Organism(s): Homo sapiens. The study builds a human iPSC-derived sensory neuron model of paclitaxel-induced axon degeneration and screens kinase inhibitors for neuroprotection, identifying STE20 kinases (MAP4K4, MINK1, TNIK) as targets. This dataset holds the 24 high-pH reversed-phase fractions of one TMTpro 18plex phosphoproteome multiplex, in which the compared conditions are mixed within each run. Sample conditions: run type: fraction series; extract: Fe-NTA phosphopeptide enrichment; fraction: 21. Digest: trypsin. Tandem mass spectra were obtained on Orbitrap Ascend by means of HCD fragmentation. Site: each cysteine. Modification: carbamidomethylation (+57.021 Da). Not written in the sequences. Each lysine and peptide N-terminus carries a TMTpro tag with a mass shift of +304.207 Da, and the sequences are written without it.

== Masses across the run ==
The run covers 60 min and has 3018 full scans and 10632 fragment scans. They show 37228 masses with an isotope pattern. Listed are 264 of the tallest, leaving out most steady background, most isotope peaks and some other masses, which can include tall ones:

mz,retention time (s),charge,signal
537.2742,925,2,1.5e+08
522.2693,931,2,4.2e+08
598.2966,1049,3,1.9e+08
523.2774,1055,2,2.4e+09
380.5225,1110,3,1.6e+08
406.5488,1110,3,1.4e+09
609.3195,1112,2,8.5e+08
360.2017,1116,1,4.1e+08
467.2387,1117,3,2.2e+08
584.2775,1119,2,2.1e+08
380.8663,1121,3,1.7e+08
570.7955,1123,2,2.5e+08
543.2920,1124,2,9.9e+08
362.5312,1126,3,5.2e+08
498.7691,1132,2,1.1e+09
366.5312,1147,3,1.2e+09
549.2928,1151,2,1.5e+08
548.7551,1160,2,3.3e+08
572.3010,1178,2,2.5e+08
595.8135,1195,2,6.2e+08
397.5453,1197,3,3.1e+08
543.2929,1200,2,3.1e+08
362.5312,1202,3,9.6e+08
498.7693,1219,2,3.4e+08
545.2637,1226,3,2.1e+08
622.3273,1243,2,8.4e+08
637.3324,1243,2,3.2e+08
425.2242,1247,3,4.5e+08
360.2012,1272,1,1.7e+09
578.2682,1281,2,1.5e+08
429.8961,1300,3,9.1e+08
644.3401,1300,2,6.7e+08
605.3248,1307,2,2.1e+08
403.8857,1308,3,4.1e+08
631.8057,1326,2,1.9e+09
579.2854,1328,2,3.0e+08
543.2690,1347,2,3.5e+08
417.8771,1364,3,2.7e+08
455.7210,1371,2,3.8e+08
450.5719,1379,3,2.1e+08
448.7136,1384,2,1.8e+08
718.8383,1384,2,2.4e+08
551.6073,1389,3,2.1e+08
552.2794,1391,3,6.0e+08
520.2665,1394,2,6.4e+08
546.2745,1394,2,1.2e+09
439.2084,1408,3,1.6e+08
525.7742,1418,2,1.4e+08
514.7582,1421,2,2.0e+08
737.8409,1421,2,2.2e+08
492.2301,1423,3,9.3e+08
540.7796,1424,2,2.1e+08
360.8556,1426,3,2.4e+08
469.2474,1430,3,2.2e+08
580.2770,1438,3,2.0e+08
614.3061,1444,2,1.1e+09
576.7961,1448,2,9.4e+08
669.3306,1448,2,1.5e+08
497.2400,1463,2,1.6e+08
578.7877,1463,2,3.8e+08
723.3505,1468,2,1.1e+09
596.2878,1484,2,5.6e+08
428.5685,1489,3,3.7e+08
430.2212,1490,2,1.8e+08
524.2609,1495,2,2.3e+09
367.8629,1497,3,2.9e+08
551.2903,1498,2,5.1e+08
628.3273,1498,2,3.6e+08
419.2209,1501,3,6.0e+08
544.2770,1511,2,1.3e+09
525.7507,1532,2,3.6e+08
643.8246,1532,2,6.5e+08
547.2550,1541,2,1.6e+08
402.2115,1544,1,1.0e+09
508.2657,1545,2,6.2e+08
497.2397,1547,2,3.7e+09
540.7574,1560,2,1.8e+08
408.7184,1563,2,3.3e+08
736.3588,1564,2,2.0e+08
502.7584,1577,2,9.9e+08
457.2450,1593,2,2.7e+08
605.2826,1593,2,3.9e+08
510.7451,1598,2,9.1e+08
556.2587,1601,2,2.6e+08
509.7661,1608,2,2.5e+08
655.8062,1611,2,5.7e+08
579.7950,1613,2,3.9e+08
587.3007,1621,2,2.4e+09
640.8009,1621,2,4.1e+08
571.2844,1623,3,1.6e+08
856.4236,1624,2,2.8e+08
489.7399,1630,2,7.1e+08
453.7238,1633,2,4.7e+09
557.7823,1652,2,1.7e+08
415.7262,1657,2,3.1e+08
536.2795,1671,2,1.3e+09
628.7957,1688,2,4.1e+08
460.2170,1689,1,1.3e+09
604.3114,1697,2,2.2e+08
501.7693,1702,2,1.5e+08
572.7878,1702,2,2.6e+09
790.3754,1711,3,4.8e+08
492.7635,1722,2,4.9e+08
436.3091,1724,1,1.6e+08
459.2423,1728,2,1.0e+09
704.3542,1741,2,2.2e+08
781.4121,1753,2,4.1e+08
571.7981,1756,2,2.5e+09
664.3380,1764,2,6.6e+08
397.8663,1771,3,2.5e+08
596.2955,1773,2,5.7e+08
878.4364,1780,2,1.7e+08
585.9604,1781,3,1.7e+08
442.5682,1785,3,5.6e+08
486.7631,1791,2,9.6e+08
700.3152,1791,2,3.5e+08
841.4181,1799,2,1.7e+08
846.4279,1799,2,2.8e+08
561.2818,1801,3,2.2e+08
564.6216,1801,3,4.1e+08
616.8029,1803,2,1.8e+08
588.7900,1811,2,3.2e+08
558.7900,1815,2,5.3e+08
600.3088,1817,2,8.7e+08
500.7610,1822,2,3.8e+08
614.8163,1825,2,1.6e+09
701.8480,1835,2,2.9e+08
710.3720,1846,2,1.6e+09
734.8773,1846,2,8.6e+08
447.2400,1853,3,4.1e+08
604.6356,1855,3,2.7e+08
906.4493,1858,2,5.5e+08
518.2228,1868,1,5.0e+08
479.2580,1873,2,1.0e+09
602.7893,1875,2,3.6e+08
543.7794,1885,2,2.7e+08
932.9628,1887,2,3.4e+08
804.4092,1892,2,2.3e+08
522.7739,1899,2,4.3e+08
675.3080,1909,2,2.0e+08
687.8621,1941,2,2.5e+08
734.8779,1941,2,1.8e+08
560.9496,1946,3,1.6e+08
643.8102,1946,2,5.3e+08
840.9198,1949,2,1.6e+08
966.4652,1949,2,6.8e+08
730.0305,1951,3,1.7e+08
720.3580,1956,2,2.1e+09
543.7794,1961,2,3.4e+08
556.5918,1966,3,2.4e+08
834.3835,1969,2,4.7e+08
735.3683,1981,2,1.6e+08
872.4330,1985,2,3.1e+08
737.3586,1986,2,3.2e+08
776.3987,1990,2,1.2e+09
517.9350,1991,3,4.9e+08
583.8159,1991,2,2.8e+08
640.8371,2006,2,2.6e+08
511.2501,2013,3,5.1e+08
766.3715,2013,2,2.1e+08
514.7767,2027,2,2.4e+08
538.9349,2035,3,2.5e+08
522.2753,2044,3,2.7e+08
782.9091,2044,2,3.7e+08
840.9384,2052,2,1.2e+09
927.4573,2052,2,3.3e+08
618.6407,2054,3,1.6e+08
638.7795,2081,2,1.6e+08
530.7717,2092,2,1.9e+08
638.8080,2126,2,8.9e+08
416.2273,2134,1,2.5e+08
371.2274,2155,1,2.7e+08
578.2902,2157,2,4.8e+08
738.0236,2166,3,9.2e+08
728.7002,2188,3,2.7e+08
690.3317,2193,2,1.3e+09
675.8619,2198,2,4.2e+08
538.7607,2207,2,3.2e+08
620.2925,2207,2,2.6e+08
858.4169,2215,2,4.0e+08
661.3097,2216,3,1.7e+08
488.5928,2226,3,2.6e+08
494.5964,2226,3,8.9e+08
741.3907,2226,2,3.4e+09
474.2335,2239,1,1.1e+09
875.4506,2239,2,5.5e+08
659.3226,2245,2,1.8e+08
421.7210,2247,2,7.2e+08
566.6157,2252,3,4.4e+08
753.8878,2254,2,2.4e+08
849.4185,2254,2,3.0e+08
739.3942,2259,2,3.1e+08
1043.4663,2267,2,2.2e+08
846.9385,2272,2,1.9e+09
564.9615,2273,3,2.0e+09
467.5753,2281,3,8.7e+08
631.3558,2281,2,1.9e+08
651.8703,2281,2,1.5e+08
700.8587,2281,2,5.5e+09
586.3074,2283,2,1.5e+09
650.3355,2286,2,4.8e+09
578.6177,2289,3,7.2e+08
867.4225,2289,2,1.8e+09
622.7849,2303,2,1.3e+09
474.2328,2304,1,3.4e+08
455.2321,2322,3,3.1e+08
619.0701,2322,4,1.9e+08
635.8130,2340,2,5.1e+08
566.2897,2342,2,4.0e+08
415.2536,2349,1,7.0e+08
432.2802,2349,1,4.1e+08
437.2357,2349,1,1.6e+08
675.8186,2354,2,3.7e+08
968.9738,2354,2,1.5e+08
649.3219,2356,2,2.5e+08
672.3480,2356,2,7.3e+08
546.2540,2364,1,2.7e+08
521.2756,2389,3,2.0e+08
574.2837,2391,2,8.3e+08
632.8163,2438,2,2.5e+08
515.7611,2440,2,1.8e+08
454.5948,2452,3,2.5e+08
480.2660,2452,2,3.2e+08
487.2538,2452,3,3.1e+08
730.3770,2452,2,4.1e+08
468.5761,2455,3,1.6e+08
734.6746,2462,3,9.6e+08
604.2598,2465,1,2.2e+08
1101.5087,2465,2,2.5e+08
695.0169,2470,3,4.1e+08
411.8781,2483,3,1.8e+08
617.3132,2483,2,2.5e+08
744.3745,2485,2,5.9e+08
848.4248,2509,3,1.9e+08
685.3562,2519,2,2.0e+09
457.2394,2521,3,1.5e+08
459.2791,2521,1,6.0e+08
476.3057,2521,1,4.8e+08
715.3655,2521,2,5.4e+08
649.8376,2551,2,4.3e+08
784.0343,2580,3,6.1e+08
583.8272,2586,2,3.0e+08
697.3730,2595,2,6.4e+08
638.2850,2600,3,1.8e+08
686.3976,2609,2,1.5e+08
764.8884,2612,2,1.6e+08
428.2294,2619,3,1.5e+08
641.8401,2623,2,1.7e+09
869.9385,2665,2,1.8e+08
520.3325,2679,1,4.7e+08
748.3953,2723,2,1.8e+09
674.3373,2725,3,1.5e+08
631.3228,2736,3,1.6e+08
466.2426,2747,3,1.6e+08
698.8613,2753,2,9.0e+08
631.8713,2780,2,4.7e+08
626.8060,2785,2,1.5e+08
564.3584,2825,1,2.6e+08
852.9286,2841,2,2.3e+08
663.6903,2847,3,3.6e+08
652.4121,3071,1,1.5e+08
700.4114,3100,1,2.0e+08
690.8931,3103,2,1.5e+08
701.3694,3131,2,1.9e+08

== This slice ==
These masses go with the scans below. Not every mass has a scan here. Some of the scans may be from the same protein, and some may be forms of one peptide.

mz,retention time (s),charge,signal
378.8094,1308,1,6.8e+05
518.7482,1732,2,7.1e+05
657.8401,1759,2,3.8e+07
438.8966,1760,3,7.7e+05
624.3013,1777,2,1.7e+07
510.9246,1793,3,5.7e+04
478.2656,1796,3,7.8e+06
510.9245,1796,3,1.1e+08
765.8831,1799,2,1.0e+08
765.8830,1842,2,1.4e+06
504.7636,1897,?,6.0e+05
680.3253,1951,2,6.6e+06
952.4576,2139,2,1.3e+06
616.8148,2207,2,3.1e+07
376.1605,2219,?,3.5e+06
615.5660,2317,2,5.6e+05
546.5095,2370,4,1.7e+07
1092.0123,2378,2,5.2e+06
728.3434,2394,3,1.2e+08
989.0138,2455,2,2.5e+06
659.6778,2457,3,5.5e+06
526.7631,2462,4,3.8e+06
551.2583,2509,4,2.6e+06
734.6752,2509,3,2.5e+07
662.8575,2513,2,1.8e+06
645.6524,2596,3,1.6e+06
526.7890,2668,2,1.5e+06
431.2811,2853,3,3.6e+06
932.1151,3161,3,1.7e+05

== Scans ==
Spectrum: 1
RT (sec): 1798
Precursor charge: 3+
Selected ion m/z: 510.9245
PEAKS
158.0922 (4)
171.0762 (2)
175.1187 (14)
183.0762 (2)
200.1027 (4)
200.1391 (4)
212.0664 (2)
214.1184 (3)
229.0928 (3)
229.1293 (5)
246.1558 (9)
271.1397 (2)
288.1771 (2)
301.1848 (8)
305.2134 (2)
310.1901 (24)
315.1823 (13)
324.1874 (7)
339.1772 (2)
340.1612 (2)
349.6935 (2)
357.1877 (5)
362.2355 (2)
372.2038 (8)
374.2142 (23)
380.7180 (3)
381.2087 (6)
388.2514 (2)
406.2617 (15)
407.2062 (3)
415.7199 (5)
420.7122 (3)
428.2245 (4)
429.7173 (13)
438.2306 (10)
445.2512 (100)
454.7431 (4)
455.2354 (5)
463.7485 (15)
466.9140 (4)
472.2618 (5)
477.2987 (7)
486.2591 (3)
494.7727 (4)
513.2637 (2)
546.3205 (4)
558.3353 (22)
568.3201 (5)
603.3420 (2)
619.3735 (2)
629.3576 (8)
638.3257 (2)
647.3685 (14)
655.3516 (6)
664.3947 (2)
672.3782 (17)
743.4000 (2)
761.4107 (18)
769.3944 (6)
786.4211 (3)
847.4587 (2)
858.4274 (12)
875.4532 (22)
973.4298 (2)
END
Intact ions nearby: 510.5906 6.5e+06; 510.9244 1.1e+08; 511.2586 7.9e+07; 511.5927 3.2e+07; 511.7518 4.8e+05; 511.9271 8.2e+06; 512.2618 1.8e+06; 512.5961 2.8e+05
Peptide matches:
* TAS(ph)TNNIAQAR - 0.90
* TAST(ph)NNIAQAR - 0.10
Annotation under the best match:
445.2512,y4
374.2142,y3
875.4532,b6-98
558.3353,y5
761.4107,b5-98
672.3782,y6
406.2617,b1
647.3685,b4-98
175.1187,y1
246.1558,y2
477.2987,b2
769.3944,y7-17
655.3516,y6-17
229.1293,y2-17
357.1877,y3-17
546.3205,b3-98
428.2245,y4-17
158.0922,y1-17
200.1027,int AQ
786.4211,y7
229.0928,int NN
305.2134,whole tag
973.4298,b6
271.1397,int AQA

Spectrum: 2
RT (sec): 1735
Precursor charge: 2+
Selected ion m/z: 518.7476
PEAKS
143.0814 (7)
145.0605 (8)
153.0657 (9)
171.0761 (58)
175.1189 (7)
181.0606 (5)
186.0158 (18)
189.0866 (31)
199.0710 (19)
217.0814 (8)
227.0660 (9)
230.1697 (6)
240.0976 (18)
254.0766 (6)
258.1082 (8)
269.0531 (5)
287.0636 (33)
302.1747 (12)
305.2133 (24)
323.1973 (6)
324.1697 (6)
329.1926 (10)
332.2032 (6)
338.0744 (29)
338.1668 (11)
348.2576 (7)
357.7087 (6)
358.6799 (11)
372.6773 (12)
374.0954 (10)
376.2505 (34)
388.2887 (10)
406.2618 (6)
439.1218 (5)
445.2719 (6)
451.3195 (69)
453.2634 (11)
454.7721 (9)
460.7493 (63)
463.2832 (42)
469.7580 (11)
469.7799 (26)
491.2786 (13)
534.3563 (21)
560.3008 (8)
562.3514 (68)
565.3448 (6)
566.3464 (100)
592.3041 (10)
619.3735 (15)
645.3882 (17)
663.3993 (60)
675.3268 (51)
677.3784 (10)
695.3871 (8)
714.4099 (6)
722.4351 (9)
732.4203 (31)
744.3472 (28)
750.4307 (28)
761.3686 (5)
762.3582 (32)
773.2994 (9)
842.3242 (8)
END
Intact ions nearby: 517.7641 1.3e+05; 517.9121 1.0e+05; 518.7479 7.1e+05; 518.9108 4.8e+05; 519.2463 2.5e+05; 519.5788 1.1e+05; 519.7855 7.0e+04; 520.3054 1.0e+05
Peptide matches: unknown

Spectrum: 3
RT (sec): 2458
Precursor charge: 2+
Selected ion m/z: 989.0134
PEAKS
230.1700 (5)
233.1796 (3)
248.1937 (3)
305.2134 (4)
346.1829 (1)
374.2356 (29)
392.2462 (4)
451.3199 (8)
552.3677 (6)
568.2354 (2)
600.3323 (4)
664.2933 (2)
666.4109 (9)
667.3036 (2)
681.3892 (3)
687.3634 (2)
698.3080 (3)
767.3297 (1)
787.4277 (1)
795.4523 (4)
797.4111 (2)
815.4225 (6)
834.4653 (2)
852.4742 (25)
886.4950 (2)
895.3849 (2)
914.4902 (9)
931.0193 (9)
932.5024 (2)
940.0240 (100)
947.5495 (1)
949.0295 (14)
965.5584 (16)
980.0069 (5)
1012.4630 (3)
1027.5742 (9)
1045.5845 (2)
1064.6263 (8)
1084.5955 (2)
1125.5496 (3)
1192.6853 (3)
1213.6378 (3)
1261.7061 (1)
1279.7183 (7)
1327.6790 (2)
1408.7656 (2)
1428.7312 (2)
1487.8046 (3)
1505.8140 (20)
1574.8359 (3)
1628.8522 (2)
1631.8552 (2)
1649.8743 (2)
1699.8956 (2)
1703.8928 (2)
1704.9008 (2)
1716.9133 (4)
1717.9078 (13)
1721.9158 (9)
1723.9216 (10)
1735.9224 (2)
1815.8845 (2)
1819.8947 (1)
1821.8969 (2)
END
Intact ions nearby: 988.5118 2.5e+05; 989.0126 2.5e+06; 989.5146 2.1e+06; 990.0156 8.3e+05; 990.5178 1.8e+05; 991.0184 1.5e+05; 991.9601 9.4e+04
Peptide matches:
* S(ph)PESQVIGENTK - 0.99
Annotation:
940.0240,p-98(2+)
852.4742,y5
1505.8140,y11
965.5584,y6
1027.5742,b7-98
666.4109,y3
914.4902,b6-98
451.3199,y1
1064.6263,y7
1279.7183,y9
815.4225,b5-98
552.3677,y2
980.0069,p-18(2+)
305.2134,whole tag
600.3323,b3-98
795.4523,y4
1213.6378,b9-98
1012.4630,b6
1125.5496,b7
1192.6853,y8
1487.8046,y11-18
698.3080,b3
1327.6790,b10-98
834.4653,y5-18
895.3849,b5-18
1428.7312,b11-98
1084.5955,b8-98
1408.7656,y10
687.3634,b4-98
767.3297,b4-18
1261.7061,y9-18
947.5495,y6-18

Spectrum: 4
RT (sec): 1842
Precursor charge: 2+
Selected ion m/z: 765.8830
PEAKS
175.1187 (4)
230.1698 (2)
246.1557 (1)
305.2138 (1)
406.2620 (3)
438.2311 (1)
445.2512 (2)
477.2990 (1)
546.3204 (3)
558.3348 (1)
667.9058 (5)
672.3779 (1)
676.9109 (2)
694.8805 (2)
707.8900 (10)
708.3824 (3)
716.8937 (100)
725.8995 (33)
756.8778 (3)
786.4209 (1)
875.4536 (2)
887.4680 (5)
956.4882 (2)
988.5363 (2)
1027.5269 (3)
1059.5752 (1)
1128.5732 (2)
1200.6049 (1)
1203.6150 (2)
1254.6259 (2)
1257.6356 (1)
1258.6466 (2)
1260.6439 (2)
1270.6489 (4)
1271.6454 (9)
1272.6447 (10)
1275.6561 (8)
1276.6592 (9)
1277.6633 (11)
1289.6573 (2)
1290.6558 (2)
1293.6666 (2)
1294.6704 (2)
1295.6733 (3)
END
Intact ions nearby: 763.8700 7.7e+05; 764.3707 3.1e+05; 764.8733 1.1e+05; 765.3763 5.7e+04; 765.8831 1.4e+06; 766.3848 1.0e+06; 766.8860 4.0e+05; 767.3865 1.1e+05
The same neutral mass as scan 1, in a different charge state. The peaks in common include scan 1's b1, b2, y1, y2, y4, y5, y6 and y7.
Peptide matches:
* TAS(ph)TNNIAQAR - 0.99
Annotation:
716.8937,p-98(2+)
887.4680,y8
175.1187,y1
1027.5269,y10-98
756.8778,p-18(2+)
406.2620,b1
546.3204,b3-98
875.4536,b6-98
445.2512,y4
956.4882,y9-98
988.5363,b7-98
672.3779,y6
477.2990,b2
246.1557,y2
1059.5752,b8-98
558.3348,y5
786.4209,y7
305.2138,whole tag

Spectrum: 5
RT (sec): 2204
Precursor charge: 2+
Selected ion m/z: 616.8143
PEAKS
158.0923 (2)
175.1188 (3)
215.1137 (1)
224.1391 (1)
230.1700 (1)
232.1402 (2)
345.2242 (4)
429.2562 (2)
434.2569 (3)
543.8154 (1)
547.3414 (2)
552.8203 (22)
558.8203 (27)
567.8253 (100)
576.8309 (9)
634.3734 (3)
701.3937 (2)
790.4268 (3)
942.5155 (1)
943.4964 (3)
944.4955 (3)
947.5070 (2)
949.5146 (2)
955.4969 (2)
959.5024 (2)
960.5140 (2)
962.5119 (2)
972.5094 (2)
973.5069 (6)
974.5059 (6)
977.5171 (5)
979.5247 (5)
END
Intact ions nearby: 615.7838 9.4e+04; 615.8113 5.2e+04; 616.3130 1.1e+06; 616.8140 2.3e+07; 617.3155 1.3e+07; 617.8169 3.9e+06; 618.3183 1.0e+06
Peptide matches:
* EISS(ph)SLGR - 0.55
* EISSS(ph)LGR - 0.40
Annotation under the best match:
567.8253,p-98(2+)
345.2242,y3
175.1188,y1
634.3734,b3
434.2569,b1
790.4268,b5-98
158.0923,y1-17
547.3414,b2
701.3937,y7-98
232.1402,y2
215.1137,y2-17

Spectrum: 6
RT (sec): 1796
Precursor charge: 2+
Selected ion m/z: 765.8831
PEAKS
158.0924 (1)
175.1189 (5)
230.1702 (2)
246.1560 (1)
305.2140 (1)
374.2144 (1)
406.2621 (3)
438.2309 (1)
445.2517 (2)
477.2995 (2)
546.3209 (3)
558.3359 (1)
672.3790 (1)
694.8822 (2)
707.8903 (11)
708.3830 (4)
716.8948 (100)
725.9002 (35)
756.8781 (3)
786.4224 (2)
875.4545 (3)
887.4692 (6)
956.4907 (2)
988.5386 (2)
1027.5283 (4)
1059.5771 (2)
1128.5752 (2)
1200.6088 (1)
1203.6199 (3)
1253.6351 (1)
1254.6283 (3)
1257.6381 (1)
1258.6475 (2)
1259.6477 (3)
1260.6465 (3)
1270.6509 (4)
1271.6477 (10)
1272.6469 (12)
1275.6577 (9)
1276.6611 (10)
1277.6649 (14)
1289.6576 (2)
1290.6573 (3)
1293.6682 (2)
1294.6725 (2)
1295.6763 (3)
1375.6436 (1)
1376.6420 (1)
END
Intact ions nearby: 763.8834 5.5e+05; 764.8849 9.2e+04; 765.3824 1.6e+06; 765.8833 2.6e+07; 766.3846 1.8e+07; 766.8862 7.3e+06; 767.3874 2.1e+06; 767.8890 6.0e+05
The same neutral mass as scan 1, in a different charge state and at about the same time. Shared peaks include scan 1's b2, y1, y2, y3, y4, y5, y6 and y7.
Peptide matches:
* TAS(ph)TNNIAQAR - 0.99
Annotation:
716.8948,p-98(2+)
887.4692,y8
175.1189,y1
1027.5283,y10-98
546.3209,b3-98
406.2621,b1
756.8781,p-18(2+)
875.4545,b6-98
445.2517,y4
956.4907,y9-98
988.5386,b7-98
1059.5771,b8-98
786.4224,y7
477.2995,b2
672.3790,y6
246.1560,y2
558.3359,y5
158.0924,y1-17
374.2144,y3
305.2140,whole tag

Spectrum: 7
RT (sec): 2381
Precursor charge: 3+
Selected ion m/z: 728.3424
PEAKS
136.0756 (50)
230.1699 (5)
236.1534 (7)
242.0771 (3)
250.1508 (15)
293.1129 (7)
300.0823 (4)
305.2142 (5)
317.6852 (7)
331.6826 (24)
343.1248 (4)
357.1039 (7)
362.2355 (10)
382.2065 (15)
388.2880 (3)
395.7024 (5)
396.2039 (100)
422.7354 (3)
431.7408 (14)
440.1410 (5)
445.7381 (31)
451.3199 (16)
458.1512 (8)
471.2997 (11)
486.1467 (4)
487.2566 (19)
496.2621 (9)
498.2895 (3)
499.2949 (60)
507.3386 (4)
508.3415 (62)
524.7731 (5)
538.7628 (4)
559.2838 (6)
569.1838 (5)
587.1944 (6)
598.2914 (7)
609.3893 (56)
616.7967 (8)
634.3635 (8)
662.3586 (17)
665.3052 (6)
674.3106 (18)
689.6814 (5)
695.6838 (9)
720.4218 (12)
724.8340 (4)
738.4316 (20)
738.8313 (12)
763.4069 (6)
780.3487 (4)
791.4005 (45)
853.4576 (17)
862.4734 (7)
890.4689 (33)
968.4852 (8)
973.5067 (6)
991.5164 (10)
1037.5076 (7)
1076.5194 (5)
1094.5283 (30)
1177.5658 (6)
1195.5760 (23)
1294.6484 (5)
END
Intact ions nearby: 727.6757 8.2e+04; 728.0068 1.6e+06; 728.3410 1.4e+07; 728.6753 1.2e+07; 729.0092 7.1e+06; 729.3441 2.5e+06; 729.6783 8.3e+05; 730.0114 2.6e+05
Peptide matches:
* GHYEVTGS(ph)DDETGK - 0.99
Annotation:
396.2039,b4(2+)
508.3415,y2
499.2949,b2
609.3893,y3
136.0756,imm. Y
791.4005,b4
890.4689,b5
445.7381,b5(2+)
1094.5283,y8-98
331.6826,b3(2+)
1195.5760,y9-98
738.4316,y4
487.2566,b6-18(2+)
674.3106,b10-98(2+)
662.3586,b3
853.4576,y5
451.3199,y1
250.1508,b2(2+)
738.8313,b11-98(2+)
720.4218,y4-18
471.2997,a2
362.2355,b1
991.5164,b6
695.6838,p-98(3+)
496.2621,b6(2+)
616.7967,b9-98(2+)
968.4852,y6
634.3635,a3
862.4734,a5
598.2914,y9-98(2+)
1037.5076,y7-98
293.1129,int YE
559.2838,b8-98(2+)
973.5067,b6-18
763.4069,a4
1294.6484,y10-98
305.2142,whole tag
524.7731,b7(2+)

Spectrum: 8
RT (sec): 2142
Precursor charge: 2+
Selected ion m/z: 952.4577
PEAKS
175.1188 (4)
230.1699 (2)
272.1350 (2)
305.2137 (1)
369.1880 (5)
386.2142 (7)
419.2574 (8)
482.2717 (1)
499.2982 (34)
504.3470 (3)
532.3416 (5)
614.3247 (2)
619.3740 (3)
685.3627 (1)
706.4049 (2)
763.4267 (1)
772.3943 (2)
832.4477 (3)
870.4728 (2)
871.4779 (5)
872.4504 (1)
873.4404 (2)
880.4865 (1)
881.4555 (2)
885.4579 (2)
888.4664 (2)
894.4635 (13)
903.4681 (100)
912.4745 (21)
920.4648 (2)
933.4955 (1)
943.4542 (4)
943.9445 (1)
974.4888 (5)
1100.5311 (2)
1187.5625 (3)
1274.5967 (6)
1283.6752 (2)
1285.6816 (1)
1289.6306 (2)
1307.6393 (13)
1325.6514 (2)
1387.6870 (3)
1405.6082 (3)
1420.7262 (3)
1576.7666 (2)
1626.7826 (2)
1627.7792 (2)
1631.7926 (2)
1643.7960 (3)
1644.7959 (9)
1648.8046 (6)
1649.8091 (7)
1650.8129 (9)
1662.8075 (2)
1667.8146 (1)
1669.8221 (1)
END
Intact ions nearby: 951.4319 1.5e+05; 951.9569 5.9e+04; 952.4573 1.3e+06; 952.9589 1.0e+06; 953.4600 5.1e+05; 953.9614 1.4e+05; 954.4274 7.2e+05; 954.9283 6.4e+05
Peptide matches:
* NISSGS(ph)TTSADLPNR - 0.98
Annotation:
903.4681,p-98(2+)
499.2982,y4
1307.6393,b11-98
419.2574,b1
386.2142,y3
1274.5967,y13-98
974.4888,y9
369.1880,y3-17
532.3416,b2
175.1188,y1
943.4542,p-18(2+)
619.3740,b3
1420.7262,b12-98
832.4477,b6-98
1387.6870,y14-98
1405.6082,b11
1187.5625,y12-98
504.3470,a2
772.3943,y7
1100.5311,y11-98
873.4404,y8
706.4049,b4
614.3247,y5
272.1350,y2-17
685.3627,y6
933.4955,b7-98
305.2137,whole tag
763.4267,b5
943.9445,p-17(2+)
482.2717,y4-17

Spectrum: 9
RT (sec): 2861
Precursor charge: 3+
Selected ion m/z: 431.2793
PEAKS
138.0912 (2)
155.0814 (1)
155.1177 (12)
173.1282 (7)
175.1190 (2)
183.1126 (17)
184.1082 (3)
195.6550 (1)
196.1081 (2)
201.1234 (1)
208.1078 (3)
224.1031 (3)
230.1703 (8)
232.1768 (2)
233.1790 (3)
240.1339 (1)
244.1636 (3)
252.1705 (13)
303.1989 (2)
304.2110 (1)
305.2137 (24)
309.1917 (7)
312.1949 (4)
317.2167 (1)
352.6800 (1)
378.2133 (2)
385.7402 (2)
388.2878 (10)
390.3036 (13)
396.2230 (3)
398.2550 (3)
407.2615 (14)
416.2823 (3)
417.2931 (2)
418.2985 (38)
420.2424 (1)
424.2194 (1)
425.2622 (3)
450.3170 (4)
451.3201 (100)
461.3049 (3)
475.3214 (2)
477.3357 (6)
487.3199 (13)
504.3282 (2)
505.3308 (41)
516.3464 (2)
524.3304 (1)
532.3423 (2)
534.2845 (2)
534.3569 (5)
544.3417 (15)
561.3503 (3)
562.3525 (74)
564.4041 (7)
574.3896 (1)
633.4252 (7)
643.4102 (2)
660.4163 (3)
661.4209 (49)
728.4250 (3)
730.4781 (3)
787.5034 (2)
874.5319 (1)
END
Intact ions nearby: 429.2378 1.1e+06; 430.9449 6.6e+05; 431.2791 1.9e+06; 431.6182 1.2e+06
Peptide matches:
* LSGPS(-h2o)LK - 0.90
Annotation:
451.3201,y1
562.3525,b3
505.3308,b2
418.2985,b1
305.2137,whole tag
183.1126,int S(-h2o)L
544.3417,b3-18
390.3036,a1
487.3199,b2-18
155.1177,int S(-h2o)L-28
564.4041,y2
633.4252,y3
477.3357,a2
534.3569,a3
224.1031,int GPS(-h2o)
244.1636,y4(3+)
730.4781,y4
728.4250,b5
385.7402,y5-17(2+)
787.5034,y5
317.2167,y3(2+)
874.5319,y6
155.0814,int GP

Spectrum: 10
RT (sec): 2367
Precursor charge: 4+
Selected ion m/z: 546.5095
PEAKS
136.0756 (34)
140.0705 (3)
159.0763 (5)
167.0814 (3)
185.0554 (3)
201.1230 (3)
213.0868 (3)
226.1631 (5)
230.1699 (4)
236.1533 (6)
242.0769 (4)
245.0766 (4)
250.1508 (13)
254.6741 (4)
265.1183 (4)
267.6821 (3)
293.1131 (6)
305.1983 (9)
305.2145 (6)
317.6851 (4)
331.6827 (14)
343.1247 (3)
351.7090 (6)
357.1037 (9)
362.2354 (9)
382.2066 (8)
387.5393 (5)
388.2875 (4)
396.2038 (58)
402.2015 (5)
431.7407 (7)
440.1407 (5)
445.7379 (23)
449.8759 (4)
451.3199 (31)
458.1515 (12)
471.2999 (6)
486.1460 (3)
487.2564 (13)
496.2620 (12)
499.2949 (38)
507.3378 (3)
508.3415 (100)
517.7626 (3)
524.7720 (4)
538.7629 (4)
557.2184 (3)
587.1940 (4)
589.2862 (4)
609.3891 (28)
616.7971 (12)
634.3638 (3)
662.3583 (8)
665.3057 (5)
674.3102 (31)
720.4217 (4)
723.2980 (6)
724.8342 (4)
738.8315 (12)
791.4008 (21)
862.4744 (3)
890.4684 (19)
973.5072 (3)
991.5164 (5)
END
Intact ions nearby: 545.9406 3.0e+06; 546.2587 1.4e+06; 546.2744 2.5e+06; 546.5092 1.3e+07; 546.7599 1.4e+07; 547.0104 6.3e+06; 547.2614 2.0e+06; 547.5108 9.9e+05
The same neutral mass as scan 7, in a different charge state and at about the same time. Shared peaks include that scan's b5, b5(2+), b6, b6(2+), b7(2+), y1, y2 and y3.
Peptide matches:
* GHYEVTGS(ph)DDETGK - 0.98
Annotation:
508.3415,y2
396.2038,b4(2+)
499.2949,b2
136.0756,imm. Y
451.3199,y1
674.3102,b10-98(2+)
609.3891,y3
445.7379,b5(2+)
791.4008,b4
890.4684,b5
331.6827,b3(2+)
250.1508,b2(2+)
487.2564,b6-18(2+)
616.7971,b9-98(2+)
738.8315,b11-98(2+)
496.2620,b6(2+)
305.1983,y3(2+)
362.2354,b1
662.3583,b3
305.2145,whole tag
293.1131,int YE
723.2980,b10(2+)
471.2999,a2
159.0763,int TG
226.1631,y1(2+)
991.5164,b6
720.4217,y4-18
245.0766,int DE
254.6741,y2(2+)
265.1183,int YE-28
524.7720,b7(2+)
634.3638,a3
862.4744,a5
973.5072,b6-18
201.1230,int VT

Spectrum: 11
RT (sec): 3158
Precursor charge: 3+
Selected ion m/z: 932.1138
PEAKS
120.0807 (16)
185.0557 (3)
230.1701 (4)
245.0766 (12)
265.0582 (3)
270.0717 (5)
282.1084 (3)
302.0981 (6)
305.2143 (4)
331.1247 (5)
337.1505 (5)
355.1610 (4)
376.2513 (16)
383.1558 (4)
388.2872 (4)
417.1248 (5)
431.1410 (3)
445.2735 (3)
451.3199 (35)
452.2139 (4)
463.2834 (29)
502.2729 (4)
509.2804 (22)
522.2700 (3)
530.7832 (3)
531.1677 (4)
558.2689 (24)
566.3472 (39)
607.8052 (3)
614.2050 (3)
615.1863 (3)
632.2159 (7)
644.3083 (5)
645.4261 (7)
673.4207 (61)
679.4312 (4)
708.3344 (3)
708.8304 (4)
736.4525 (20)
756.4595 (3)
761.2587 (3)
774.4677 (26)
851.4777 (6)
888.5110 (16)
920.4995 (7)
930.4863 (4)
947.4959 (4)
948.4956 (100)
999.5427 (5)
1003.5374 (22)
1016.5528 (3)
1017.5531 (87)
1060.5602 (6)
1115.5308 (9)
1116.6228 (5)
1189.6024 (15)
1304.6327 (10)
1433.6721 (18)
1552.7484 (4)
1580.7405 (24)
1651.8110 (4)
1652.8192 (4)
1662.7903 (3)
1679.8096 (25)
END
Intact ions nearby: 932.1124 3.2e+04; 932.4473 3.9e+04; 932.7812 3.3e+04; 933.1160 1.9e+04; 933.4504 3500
Peptide matches:
* ASPITNDGEDEFVPS(ph)DGLDK - 0.99
Annotation:
1017.5531,y7-98
673.4207,b4
566.3472,y2
451.3199,y1
463.2834,b2
774.4677,b5
1679.8096,b13
558.2689,y7(2+)
1580.7405,b12
1003.5374,b7
509.2804,y7-98(2+)
736.4525,y4
1433.6721,b11
376.2513,b1
888.5110,b6
120.0807,imm. F
1189.6024,b9
245.0766,int ED
1304.6327,b10
1115.5308,y7
645.4261,a4
920.4995,y6-98
851.4777,y5
1060.5602,b8
302.0981,int DGE
1116.6228,y8-98
417.1248,int DGED
331.1247,int TND
1652.8192,a13 iso1
305.2143,whole tag
1552.7484,a12
1651.8110,a13
679.4312,y3
756.4595,b5-18
445.2735,b2-18
265.0582,int PS(ph)
607.8052,y8(2+)
1662.7903,b13-17
431.1410,int GEDE

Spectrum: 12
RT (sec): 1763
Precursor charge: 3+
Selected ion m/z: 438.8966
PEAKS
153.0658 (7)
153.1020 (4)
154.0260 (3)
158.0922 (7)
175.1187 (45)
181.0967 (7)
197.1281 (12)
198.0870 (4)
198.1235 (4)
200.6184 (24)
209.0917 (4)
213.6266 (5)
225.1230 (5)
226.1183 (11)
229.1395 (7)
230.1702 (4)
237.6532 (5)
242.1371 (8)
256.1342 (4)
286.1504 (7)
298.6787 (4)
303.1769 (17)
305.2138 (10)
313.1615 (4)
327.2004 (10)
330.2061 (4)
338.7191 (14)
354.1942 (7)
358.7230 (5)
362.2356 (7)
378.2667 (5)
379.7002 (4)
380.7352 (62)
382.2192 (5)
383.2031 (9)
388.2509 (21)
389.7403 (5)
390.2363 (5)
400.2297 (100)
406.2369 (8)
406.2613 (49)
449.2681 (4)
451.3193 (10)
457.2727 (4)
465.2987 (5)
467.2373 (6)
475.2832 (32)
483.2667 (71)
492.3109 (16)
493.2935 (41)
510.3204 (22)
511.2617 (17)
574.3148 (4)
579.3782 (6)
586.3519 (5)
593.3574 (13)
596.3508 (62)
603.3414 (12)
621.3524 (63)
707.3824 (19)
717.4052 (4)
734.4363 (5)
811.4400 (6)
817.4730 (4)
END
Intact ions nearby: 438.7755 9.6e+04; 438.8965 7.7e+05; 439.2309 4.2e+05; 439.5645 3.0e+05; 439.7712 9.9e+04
Peptide matches:
* TSQLT(ph)PQR - 0.99
Annotation:
400.2297,y3
483.2667,y4-98
621.3524,b3
596.3508,y5-98
406.2613,b1
175.1187,y1
493.2935,b2
475.2832,b2-18
200.6184,y3(2+)
303.1769,y2
593.3574,a3
603.3414,b3-18
226.1183,int PQ
305.2138,whole tag
383.2031,y3-17
242.1371,y4-98(2+)
406.2369,p-98(3+)
286.1504,y2-17
158.0922,y1-17
811.4400,y7-98
382.2192,y3-18
378.2667,a1
734.4363,b4
465.2987,a2
817.4730,b5-98
298.6787,y5-98(2+)
717.4052,b4-17
198.1235,int PQ-28

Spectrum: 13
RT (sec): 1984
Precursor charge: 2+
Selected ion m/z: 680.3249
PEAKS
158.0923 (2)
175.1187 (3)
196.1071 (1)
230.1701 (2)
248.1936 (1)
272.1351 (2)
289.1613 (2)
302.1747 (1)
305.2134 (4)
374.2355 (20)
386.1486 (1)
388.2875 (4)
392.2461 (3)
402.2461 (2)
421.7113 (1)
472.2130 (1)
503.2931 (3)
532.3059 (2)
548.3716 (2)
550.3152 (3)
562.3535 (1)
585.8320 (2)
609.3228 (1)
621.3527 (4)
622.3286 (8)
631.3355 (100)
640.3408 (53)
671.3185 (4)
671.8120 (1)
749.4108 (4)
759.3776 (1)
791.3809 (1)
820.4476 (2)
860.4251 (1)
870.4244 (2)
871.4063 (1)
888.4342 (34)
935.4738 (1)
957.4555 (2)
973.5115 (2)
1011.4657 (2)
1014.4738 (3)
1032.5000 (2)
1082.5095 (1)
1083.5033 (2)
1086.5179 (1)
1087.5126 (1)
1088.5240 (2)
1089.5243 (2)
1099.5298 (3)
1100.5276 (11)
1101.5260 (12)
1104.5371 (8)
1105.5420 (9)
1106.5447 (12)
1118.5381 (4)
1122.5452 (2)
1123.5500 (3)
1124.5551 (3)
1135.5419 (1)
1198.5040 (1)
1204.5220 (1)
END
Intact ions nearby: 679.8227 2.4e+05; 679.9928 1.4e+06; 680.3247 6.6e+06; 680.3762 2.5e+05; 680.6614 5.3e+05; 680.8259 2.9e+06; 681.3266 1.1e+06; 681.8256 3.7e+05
Peptide matches:
* S(ph)PCQTLGGR - 0.99
Annotation:
631.3355,p-98(2+)
888.4342,y8
671.3185,p-18(2+)
305.2134,whole tag
175.1187,y1
503.2931,y5
158.0923,y1-17
870.4244,y8-18
272.1351,y3-17
289.1613,y3
402.2461,y4
973.5115,b6-98
871.4063,y8-17
791.3809,y7
671.8120,p-17(2+)
386.1486,int PCQ
759.3776,b4-98
860.4251,b5-98
472.2130,b1

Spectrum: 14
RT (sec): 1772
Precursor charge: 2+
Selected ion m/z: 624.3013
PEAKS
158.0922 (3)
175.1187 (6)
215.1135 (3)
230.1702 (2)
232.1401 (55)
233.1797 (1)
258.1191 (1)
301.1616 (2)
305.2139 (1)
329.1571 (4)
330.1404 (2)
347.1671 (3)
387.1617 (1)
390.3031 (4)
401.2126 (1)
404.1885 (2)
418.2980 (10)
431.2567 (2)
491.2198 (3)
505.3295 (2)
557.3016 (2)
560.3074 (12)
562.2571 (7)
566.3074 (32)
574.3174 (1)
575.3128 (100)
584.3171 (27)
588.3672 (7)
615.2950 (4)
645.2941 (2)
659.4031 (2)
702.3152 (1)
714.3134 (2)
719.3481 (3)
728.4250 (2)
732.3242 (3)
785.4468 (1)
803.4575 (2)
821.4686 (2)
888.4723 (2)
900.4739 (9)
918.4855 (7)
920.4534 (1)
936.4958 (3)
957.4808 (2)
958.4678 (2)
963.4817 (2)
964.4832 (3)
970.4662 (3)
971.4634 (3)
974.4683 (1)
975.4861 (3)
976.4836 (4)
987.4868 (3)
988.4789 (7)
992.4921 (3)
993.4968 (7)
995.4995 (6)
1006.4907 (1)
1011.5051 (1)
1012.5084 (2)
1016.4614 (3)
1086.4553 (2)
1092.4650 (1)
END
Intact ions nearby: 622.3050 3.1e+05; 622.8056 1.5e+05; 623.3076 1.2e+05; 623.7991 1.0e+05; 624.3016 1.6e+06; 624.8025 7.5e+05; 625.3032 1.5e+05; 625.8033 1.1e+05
Peptide matches:
* IST(ph)ASGDGR - 0.98
Annotation:
575.3128,p-98(2+)
232.1401,y2
418.2980,b1
562.2571,y6
588.3672,b3-98
918.4855,b7-98
175.1187,y1
390.3031,a1
329.1571,y3-18
615.2950,p-18(2+)
1016.4614,b7
215.1135,y2-17
347.1671,y3
732.3242,y8-98
158.0922,y1-17
491.2198,y5
505.3295,b2
659.4031,b4-98
330.1404,y3-17
404.1885,y4
803.4575,b6-98
645.2941,y7-98
387.1617,y4-17
305.2139,whole tag

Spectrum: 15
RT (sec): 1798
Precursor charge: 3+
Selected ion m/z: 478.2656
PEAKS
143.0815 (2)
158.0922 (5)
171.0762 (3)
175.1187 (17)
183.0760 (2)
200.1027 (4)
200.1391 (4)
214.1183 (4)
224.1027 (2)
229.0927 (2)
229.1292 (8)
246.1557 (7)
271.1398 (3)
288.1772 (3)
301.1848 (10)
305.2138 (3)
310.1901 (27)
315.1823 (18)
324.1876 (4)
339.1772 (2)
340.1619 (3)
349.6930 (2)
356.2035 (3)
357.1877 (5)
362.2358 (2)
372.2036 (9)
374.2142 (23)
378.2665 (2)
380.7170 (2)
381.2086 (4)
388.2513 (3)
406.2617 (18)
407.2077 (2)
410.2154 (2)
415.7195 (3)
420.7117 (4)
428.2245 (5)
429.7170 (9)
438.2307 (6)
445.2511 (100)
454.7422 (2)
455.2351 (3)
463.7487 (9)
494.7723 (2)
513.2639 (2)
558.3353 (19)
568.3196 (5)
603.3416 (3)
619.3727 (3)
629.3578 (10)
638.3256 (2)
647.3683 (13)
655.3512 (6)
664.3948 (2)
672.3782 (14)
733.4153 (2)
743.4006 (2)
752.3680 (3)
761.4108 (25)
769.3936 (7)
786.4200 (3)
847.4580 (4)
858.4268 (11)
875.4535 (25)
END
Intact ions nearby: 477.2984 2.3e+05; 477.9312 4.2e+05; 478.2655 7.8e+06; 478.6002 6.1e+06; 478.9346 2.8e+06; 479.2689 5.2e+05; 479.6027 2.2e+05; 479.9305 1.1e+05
Compared with scan 4, the neutral mass is about 97.98 Da lighter. The peaks in common include scan 4's b1, y1, y2, y4, y5, y6 and y7.
Peptide matches:
* TAS(-h2o)TNNIAQAR - 0.60
* TAST(-h2o)NNIAQAR - 0.25
* something unlisted - 0.15
Annotation under the best match:
445.2511,y4
875.4535,b6
761.4108,b5
374.2142,y3
558.3353,y5
406.2617,b1
175.1187,y1
672.3782,y6
647.3683,b4
858.4268,b6-17
629.3578,b4-18
229.1292,y2-17
246.1557,y2
769.3936,y7-17
655.3512,y6-17
158.0922,y1-17
357.1877,y3-17
428.2245,y4-17
200.1027,int AQ
847.4580,a6
786.4200,y7
619.3727,a4
305.2138,whole tag
171.0762,int S(-h2o)T
356.2035,y3-18
271.1398,int AQA
229.0927,int NN
378.2665,a1
733.4153,a5
743.4006,b5-18
143.0815,int S(-h2o)T-28

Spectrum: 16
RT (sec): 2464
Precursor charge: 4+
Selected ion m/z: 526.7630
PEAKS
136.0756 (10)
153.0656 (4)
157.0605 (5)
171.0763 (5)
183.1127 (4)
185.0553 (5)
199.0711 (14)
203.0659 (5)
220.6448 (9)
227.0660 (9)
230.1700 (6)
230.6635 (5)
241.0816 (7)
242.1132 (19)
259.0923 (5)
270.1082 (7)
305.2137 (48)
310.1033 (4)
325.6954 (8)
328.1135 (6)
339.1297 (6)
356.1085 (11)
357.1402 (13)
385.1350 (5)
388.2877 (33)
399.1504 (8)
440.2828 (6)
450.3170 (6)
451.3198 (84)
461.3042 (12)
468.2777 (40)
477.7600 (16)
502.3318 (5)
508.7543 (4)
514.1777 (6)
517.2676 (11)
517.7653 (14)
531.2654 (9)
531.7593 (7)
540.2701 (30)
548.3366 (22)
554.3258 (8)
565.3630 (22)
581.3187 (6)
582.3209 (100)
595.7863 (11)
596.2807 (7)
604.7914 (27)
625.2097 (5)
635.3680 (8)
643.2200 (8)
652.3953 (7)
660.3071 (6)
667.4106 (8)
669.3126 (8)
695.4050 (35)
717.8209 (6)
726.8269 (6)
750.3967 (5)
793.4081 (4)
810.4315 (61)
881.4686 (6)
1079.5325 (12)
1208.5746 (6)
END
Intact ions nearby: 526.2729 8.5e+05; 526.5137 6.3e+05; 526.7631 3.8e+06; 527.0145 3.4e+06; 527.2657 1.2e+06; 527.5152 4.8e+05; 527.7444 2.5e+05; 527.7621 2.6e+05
Peptide matches:
* YNLDAS(-h2o)EEEDSNK - 0.80
* YNLDASE(-h2o)EEDSNK - 0.05
Annotation under the best match:
582.3209,b2
451.3198,y1
810.4315,b4
305.2137,whole tag
468.2777,b1
695.4050,b3
565.3630,y2
548.3366,y2-17
199.0711,int S(-h2o)E
1079.5325,b7
136.0756,imm. Y
667.4106,a3
399.1504,int AS(-h2o)EE
635.3680,y3-17
554.3258,a2
270.1082,int AS(-h2o)E
241.0816,int EE-18
652.3953,y3
328.1135,int S(-h2o)EE
881.4686,b5
440.2828,a1
1208.5746,b8
171.0763,int S(-h2o)E-28
203.0659,int DS
385.1350,int DAS(-h2o)E
259.0923,int EE
185.0553,int DS-18
750.3967,y4-17
793.4081,b4-17
310.1033,int S(-h2o)EE-18

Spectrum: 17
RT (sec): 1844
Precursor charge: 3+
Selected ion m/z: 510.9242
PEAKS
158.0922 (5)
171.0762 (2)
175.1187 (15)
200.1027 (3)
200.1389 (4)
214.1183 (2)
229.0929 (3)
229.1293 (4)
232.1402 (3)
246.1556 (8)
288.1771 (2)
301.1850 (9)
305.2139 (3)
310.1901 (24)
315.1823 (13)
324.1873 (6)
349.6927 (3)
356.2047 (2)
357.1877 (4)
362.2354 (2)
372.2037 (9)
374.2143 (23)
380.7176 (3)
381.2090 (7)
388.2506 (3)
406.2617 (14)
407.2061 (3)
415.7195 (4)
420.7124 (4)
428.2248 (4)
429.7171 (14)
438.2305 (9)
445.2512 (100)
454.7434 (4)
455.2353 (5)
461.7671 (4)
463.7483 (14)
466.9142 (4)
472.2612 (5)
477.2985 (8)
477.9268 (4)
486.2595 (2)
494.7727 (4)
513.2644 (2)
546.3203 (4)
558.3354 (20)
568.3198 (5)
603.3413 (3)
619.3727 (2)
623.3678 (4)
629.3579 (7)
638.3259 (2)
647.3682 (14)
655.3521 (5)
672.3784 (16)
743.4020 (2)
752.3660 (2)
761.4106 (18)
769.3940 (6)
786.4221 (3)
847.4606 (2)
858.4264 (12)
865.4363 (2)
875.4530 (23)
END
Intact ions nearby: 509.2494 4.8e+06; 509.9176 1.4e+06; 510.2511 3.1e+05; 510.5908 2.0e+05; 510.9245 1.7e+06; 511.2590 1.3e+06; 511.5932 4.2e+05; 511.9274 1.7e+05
Same neutral mass as scan 4, at another charge and at about the same time. The peaks in common include scan 4's b1, b2, y1, y2, y4, y5, y6 and y7.
Peptide matches:
* TAS(ph)TNNIAQAR - 0.85
* TAST(ph)NNIAQAR - 0.10
Annotation under the best match:
445.2512,y4
374.2143,y3
875.4530,b6-98
558.3354,y5
761.4106,b5-98
672.3784,y6
175.1187,y1
406.2617,b1
647.3682,b4-98
246.1556,y2
477.2985,b2
769.3940,y7-17
655.3521,y6-17
158.0922,y1-17
229.1293,y2-17
546.3203,b3-98
357.1877,y3-17
428.2248,y4-17
786.4221,y7
200.1027,int AQ
229.0929,int NN
305.2139,whole tag
356.2047,y3-18

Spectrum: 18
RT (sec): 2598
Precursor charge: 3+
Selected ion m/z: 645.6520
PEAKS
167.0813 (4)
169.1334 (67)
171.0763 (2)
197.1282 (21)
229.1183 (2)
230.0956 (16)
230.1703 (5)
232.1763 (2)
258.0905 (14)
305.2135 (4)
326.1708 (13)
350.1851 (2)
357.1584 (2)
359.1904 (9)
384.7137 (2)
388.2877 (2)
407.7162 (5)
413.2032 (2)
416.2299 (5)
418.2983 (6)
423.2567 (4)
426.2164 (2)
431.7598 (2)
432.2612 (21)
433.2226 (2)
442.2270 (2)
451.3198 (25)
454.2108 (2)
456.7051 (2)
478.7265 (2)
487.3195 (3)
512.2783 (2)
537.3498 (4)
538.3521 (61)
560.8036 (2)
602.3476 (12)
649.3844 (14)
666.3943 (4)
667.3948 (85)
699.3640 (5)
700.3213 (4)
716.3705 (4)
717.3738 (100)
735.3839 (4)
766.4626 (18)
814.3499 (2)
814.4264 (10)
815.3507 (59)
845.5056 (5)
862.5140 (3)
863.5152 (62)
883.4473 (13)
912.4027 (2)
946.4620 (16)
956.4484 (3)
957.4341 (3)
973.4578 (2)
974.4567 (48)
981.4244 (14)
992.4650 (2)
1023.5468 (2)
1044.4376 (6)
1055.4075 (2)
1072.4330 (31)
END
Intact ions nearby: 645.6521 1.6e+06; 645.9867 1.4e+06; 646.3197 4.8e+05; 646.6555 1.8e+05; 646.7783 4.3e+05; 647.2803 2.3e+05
Peptide matches:
* LS(ph)DDPCPVESK - 0.99
Annotation:
717.3738,b4-98
667.3948,y3
169.1334,int PV-28
863.5152,y5
538.3521,y2
815.3507,b4
974.4567,b6-98
1072.4330,b6
451.3198,y1
432.2612,y5(2+)
197.1282,int PV
766.4626,y4
230.0956,int PC-28
258.0905,int PC
649.3844,y3-18
326.1708,int PVE
602.3476,b3-98
814.4264,b5-98
418.2983,b1
1044.4376,a6
845.5056,y5-18
305.2135,whole tag
700.3213,b3
423.2567,y5-18(2+)
487.3195,b2-98
229.1183,int VE
413.2032,int PVES
560.8036,y7(2+)
454.2108,int PCPV
512.2783,y6(2+)
912.4027,b5
357.1584,int CPV
1023.5468,y6

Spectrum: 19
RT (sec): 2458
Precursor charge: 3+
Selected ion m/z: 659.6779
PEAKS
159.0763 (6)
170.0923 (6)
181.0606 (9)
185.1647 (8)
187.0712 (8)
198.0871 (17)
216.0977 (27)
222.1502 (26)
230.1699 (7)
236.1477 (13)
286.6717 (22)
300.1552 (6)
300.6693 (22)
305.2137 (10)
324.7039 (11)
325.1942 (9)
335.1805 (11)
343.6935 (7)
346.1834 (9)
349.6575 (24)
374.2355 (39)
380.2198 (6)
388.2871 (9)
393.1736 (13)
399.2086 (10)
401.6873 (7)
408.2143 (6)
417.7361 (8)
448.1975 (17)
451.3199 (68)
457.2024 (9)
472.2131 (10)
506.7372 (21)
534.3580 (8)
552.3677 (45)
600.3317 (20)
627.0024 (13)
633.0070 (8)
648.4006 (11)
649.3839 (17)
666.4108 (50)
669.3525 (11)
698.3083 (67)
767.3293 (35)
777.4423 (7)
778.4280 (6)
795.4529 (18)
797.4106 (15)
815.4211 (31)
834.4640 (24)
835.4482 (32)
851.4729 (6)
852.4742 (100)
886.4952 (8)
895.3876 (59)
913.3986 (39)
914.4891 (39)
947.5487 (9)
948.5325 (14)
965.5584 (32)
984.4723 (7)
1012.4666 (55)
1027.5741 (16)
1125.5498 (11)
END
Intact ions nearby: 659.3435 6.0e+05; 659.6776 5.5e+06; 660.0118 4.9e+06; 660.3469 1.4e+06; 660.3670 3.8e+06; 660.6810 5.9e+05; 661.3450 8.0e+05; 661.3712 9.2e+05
Same neutral mass as scan 3, at another charge and at about the same time. Recurring here: scan 3's b6, b7, y1, y2, y3, y4, y5 and y6.
Peptide matches:
* S(ph)PESQVIGENTK - 0.99
Annotation:
852.4742,y5
451.3199,y1
698.3083,b3
895.3876,b5-18
1012.4666,b6
666.4108,y3
552.3677,y2
914.4891,b6-98
913.3986,b5
767.3293,b4-18
965.5584,y6
835.4482,y5-17
815.4211,b5-98
216.0977,int SQ
834.4640,y5-18
600.3317,b3-98
795.4529,y4
649.3839,y3-17
198.0871,int SQ-18
1027.5741,b7-98
948.5325,y6-17
324.7039,y3-18(2+)
1125.5498,b7
648.4006,y3-18
472.2131,b1
305.2137,whole tag
947.5487,y6-18
325.1942,y3-17(2+)
187.0712,int GE
417.7361,y5-18(2+)
534.3580,y2-18
984.4723,a6
777.4423,y4-18
778.4280,y4-17
159.0763,int GE-28
300.1552,int IGE

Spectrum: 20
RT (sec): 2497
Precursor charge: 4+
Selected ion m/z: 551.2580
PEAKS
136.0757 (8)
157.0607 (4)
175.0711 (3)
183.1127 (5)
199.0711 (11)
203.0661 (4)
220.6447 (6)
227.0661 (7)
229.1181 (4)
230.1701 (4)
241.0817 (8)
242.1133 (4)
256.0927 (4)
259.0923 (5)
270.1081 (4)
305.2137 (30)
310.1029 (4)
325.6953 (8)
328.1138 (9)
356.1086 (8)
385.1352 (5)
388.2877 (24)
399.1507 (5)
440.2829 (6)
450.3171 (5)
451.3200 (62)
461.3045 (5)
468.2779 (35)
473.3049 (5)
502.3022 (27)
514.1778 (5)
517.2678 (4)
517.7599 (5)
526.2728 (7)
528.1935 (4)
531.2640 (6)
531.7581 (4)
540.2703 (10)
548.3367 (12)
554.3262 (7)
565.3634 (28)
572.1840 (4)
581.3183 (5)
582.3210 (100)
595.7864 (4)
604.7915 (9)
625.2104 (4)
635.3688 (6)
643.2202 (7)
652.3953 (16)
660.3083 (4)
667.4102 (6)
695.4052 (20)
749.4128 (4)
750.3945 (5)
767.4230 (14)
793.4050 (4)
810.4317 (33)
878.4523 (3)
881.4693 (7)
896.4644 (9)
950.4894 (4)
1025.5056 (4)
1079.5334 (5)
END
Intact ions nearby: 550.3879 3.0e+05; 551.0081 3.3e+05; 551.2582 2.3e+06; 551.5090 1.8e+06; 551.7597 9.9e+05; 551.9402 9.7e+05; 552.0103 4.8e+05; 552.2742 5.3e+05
Peptide matches:
* YNLDAS(ph)EEEDSNK - 0.99
Annotation:
582.3210,b2
451.3200,y1
468.2779,b1
810.4317,b4
305.2137,whole tag
565.3634,y2
695.4052,b3
652.3953,y3
767.4230,y4
548.3367,y2-17
896.4644,y5
136.0757,imm. Y
241.0817,int EE-18
554.3262,a2
881.4693,b5
635.3688,y3-17
440.2829,a1
667.4102,a3
259.0923,int EE
750.3945,y4-17
1079.5334,b7-98
229.1181,int LD
793.4050,b4-17
950.4894,b6-98
749.4128,y4-18
203.0661,int DS
1025.5056,y6
878.4523,y5-18
175.0711,int DS-28

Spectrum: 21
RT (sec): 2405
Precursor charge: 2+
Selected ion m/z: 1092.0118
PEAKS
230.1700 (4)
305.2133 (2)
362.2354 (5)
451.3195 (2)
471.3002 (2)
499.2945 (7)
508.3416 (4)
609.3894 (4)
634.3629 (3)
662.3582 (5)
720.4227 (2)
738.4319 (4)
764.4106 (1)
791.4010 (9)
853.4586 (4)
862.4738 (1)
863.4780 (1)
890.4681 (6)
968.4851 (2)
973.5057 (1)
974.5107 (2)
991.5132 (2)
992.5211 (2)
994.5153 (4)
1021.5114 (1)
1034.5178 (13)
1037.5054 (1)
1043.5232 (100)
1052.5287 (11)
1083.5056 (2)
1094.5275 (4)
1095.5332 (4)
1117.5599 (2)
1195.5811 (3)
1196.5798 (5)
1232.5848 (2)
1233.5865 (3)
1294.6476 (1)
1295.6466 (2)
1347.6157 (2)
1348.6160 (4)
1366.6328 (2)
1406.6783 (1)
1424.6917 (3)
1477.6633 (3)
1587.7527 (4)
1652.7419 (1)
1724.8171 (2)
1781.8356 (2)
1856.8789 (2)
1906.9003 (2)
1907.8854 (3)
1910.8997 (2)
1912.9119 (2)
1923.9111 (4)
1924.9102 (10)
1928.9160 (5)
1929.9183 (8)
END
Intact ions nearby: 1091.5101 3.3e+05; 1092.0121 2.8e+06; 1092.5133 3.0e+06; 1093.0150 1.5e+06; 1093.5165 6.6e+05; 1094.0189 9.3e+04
The same neutral mass as scan 10, at another charge. The peaks in common include that scan's b2, b3, b4, b5, b6, y1, y2 and y3.
Peptide matches:
* GHYEVTGS(ph)DDETGK - 0.99
Annotation:
791.4010,b4
499.2945,b2
890.4681,b5
662.3582,b3
362.2354,b1
738.4319,y4
508.3416,y2
609.3894,y3
1095.5332,y8-98 iso1
1094.5275,y8-98
853.4586,y5
1195.5811,y9-98
1233.5865,b9-98 iso1
634.3629,a3
1347.6157,b10-98
720.4227,y4-18
451.3195,y1
992.5211,b6 iso1
1232.5848,b9-98
991.5132,b6
471.3002,a2
305.2133,whole tag
1117.5599,b8-98
968.4851,y6
1083.5056,p-17(2+)
974.5107,b6-18 iso1
1037.5054,y7-98
973.5057,b6-18
1294.6476,y10-98
862.4738,a5

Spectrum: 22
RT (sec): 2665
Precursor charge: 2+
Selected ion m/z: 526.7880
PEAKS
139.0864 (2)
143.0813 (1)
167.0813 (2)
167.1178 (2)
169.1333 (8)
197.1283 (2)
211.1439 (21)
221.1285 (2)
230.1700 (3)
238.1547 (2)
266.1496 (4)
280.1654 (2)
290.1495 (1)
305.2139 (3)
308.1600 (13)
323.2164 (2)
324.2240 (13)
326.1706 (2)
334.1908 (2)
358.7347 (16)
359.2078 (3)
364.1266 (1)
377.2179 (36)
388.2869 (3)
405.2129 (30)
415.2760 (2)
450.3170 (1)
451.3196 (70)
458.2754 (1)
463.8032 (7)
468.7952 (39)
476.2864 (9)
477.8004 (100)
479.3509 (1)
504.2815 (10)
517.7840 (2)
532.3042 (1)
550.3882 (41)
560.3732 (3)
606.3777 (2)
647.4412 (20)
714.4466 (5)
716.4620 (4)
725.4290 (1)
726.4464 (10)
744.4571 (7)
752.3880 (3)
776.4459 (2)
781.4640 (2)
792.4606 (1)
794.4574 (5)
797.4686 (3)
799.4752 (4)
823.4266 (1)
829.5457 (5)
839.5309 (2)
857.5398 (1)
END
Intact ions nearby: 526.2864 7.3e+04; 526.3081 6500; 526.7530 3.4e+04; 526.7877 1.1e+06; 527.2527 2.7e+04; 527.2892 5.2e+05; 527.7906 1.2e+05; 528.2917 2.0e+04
Peptide matches: not identified

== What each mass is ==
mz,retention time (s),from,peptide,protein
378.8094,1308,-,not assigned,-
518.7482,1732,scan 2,not assigned,-
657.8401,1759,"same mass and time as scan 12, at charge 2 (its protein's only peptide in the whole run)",TSQLT(ph)PQR,IFT46 (rests on one peptide)
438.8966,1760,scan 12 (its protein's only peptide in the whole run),TSQLT(ph)PQR,IFT46 (rests on one peptide)
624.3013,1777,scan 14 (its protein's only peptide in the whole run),IST(ph)ASGDGR,GNAS (rests on one peptide)
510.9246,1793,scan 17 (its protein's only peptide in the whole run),TAS(ph)TNNIAQAR (site uncertain),GNG12 (rests on one peptide)
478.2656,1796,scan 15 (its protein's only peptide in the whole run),TAS(-h2o)TNNIAQAR (site uncertain),GNG12 (rests on one peptide)
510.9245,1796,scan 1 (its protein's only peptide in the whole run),TAS(ph)TNNIAQAR (site uncertain),GNG12 (rests on one peptide)
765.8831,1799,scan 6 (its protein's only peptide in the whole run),TAS(ph)TNNIAQAR,GNG12 (rests on one peptide)
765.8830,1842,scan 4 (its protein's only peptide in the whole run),TAS(ph)TNNIAQAR,GNG12 (rests on one peptide)
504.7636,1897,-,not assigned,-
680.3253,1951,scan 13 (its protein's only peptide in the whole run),S(ph)PCQTLGGR,TINF2 (rests on one peptide)
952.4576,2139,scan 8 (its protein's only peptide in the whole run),NISSGS(ph)TTSADLPNR,SPICE1 (rests on one peptide)
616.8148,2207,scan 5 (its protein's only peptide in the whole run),EISS(ph)SLGR (site uncertain),AKAP6 (rests on one peptide)
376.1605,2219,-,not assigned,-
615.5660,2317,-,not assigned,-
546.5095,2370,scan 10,GHYEVTGS(ph)DDETGK,AHNAK
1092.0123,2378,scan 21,GHYEVTGS(ph)DDETGK,AHNAK
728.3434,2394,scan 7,GHYEVTGS(ph)DDETGK,AHNAK
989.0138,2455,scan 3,S(ph)PESQVIGENTK,ZRANB2
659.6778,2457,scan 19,S(ph)PESQVIGENTK,ZRANB2
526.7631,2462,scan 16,YNLDAS(-h2o)EEEDSNK (site uncertain),ZRANB2 (or a close relative)
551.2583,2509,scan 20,YNLDAS(ph)EEEDSNK,ZRANB2 (or a close relative)
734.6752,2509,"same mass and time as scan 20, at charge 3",YNLDAS(ph)EEEDSNK,ZRANB2 (or a close relative)
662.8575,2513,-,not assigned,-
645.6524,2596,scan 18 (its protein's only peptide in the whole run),LS(ph)DDPCPVESK,MED14 (rests on one peptide)
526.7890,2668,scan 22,not assigned,-
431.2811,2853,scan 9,LSGPS(-h2o)LK,AHNAK
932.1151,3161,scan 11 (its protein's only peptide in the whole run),ASPITNDGEDEFVPS(ph)DGLDK,TOP2B (rests on one peptide)

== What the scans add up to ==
- Scans 3, 16, 19 and 20: 2 peptides of Isoform 2 of Zinc finger Ran-binding domain-containing protein 2 (ZRANB2, O95218-2). These scans cover residues 183-195 and 307-318 of its 320 residues. 1 of the peptides could also come from a close relative.
- Scans 7, 9, 10 and 21: 2 peptides of Neuroblast differentiation-associated protein AHNAK (AHNAK, Q09666). These scans cover residues 4899-4905 and 5834-5847 of its 5890 residues.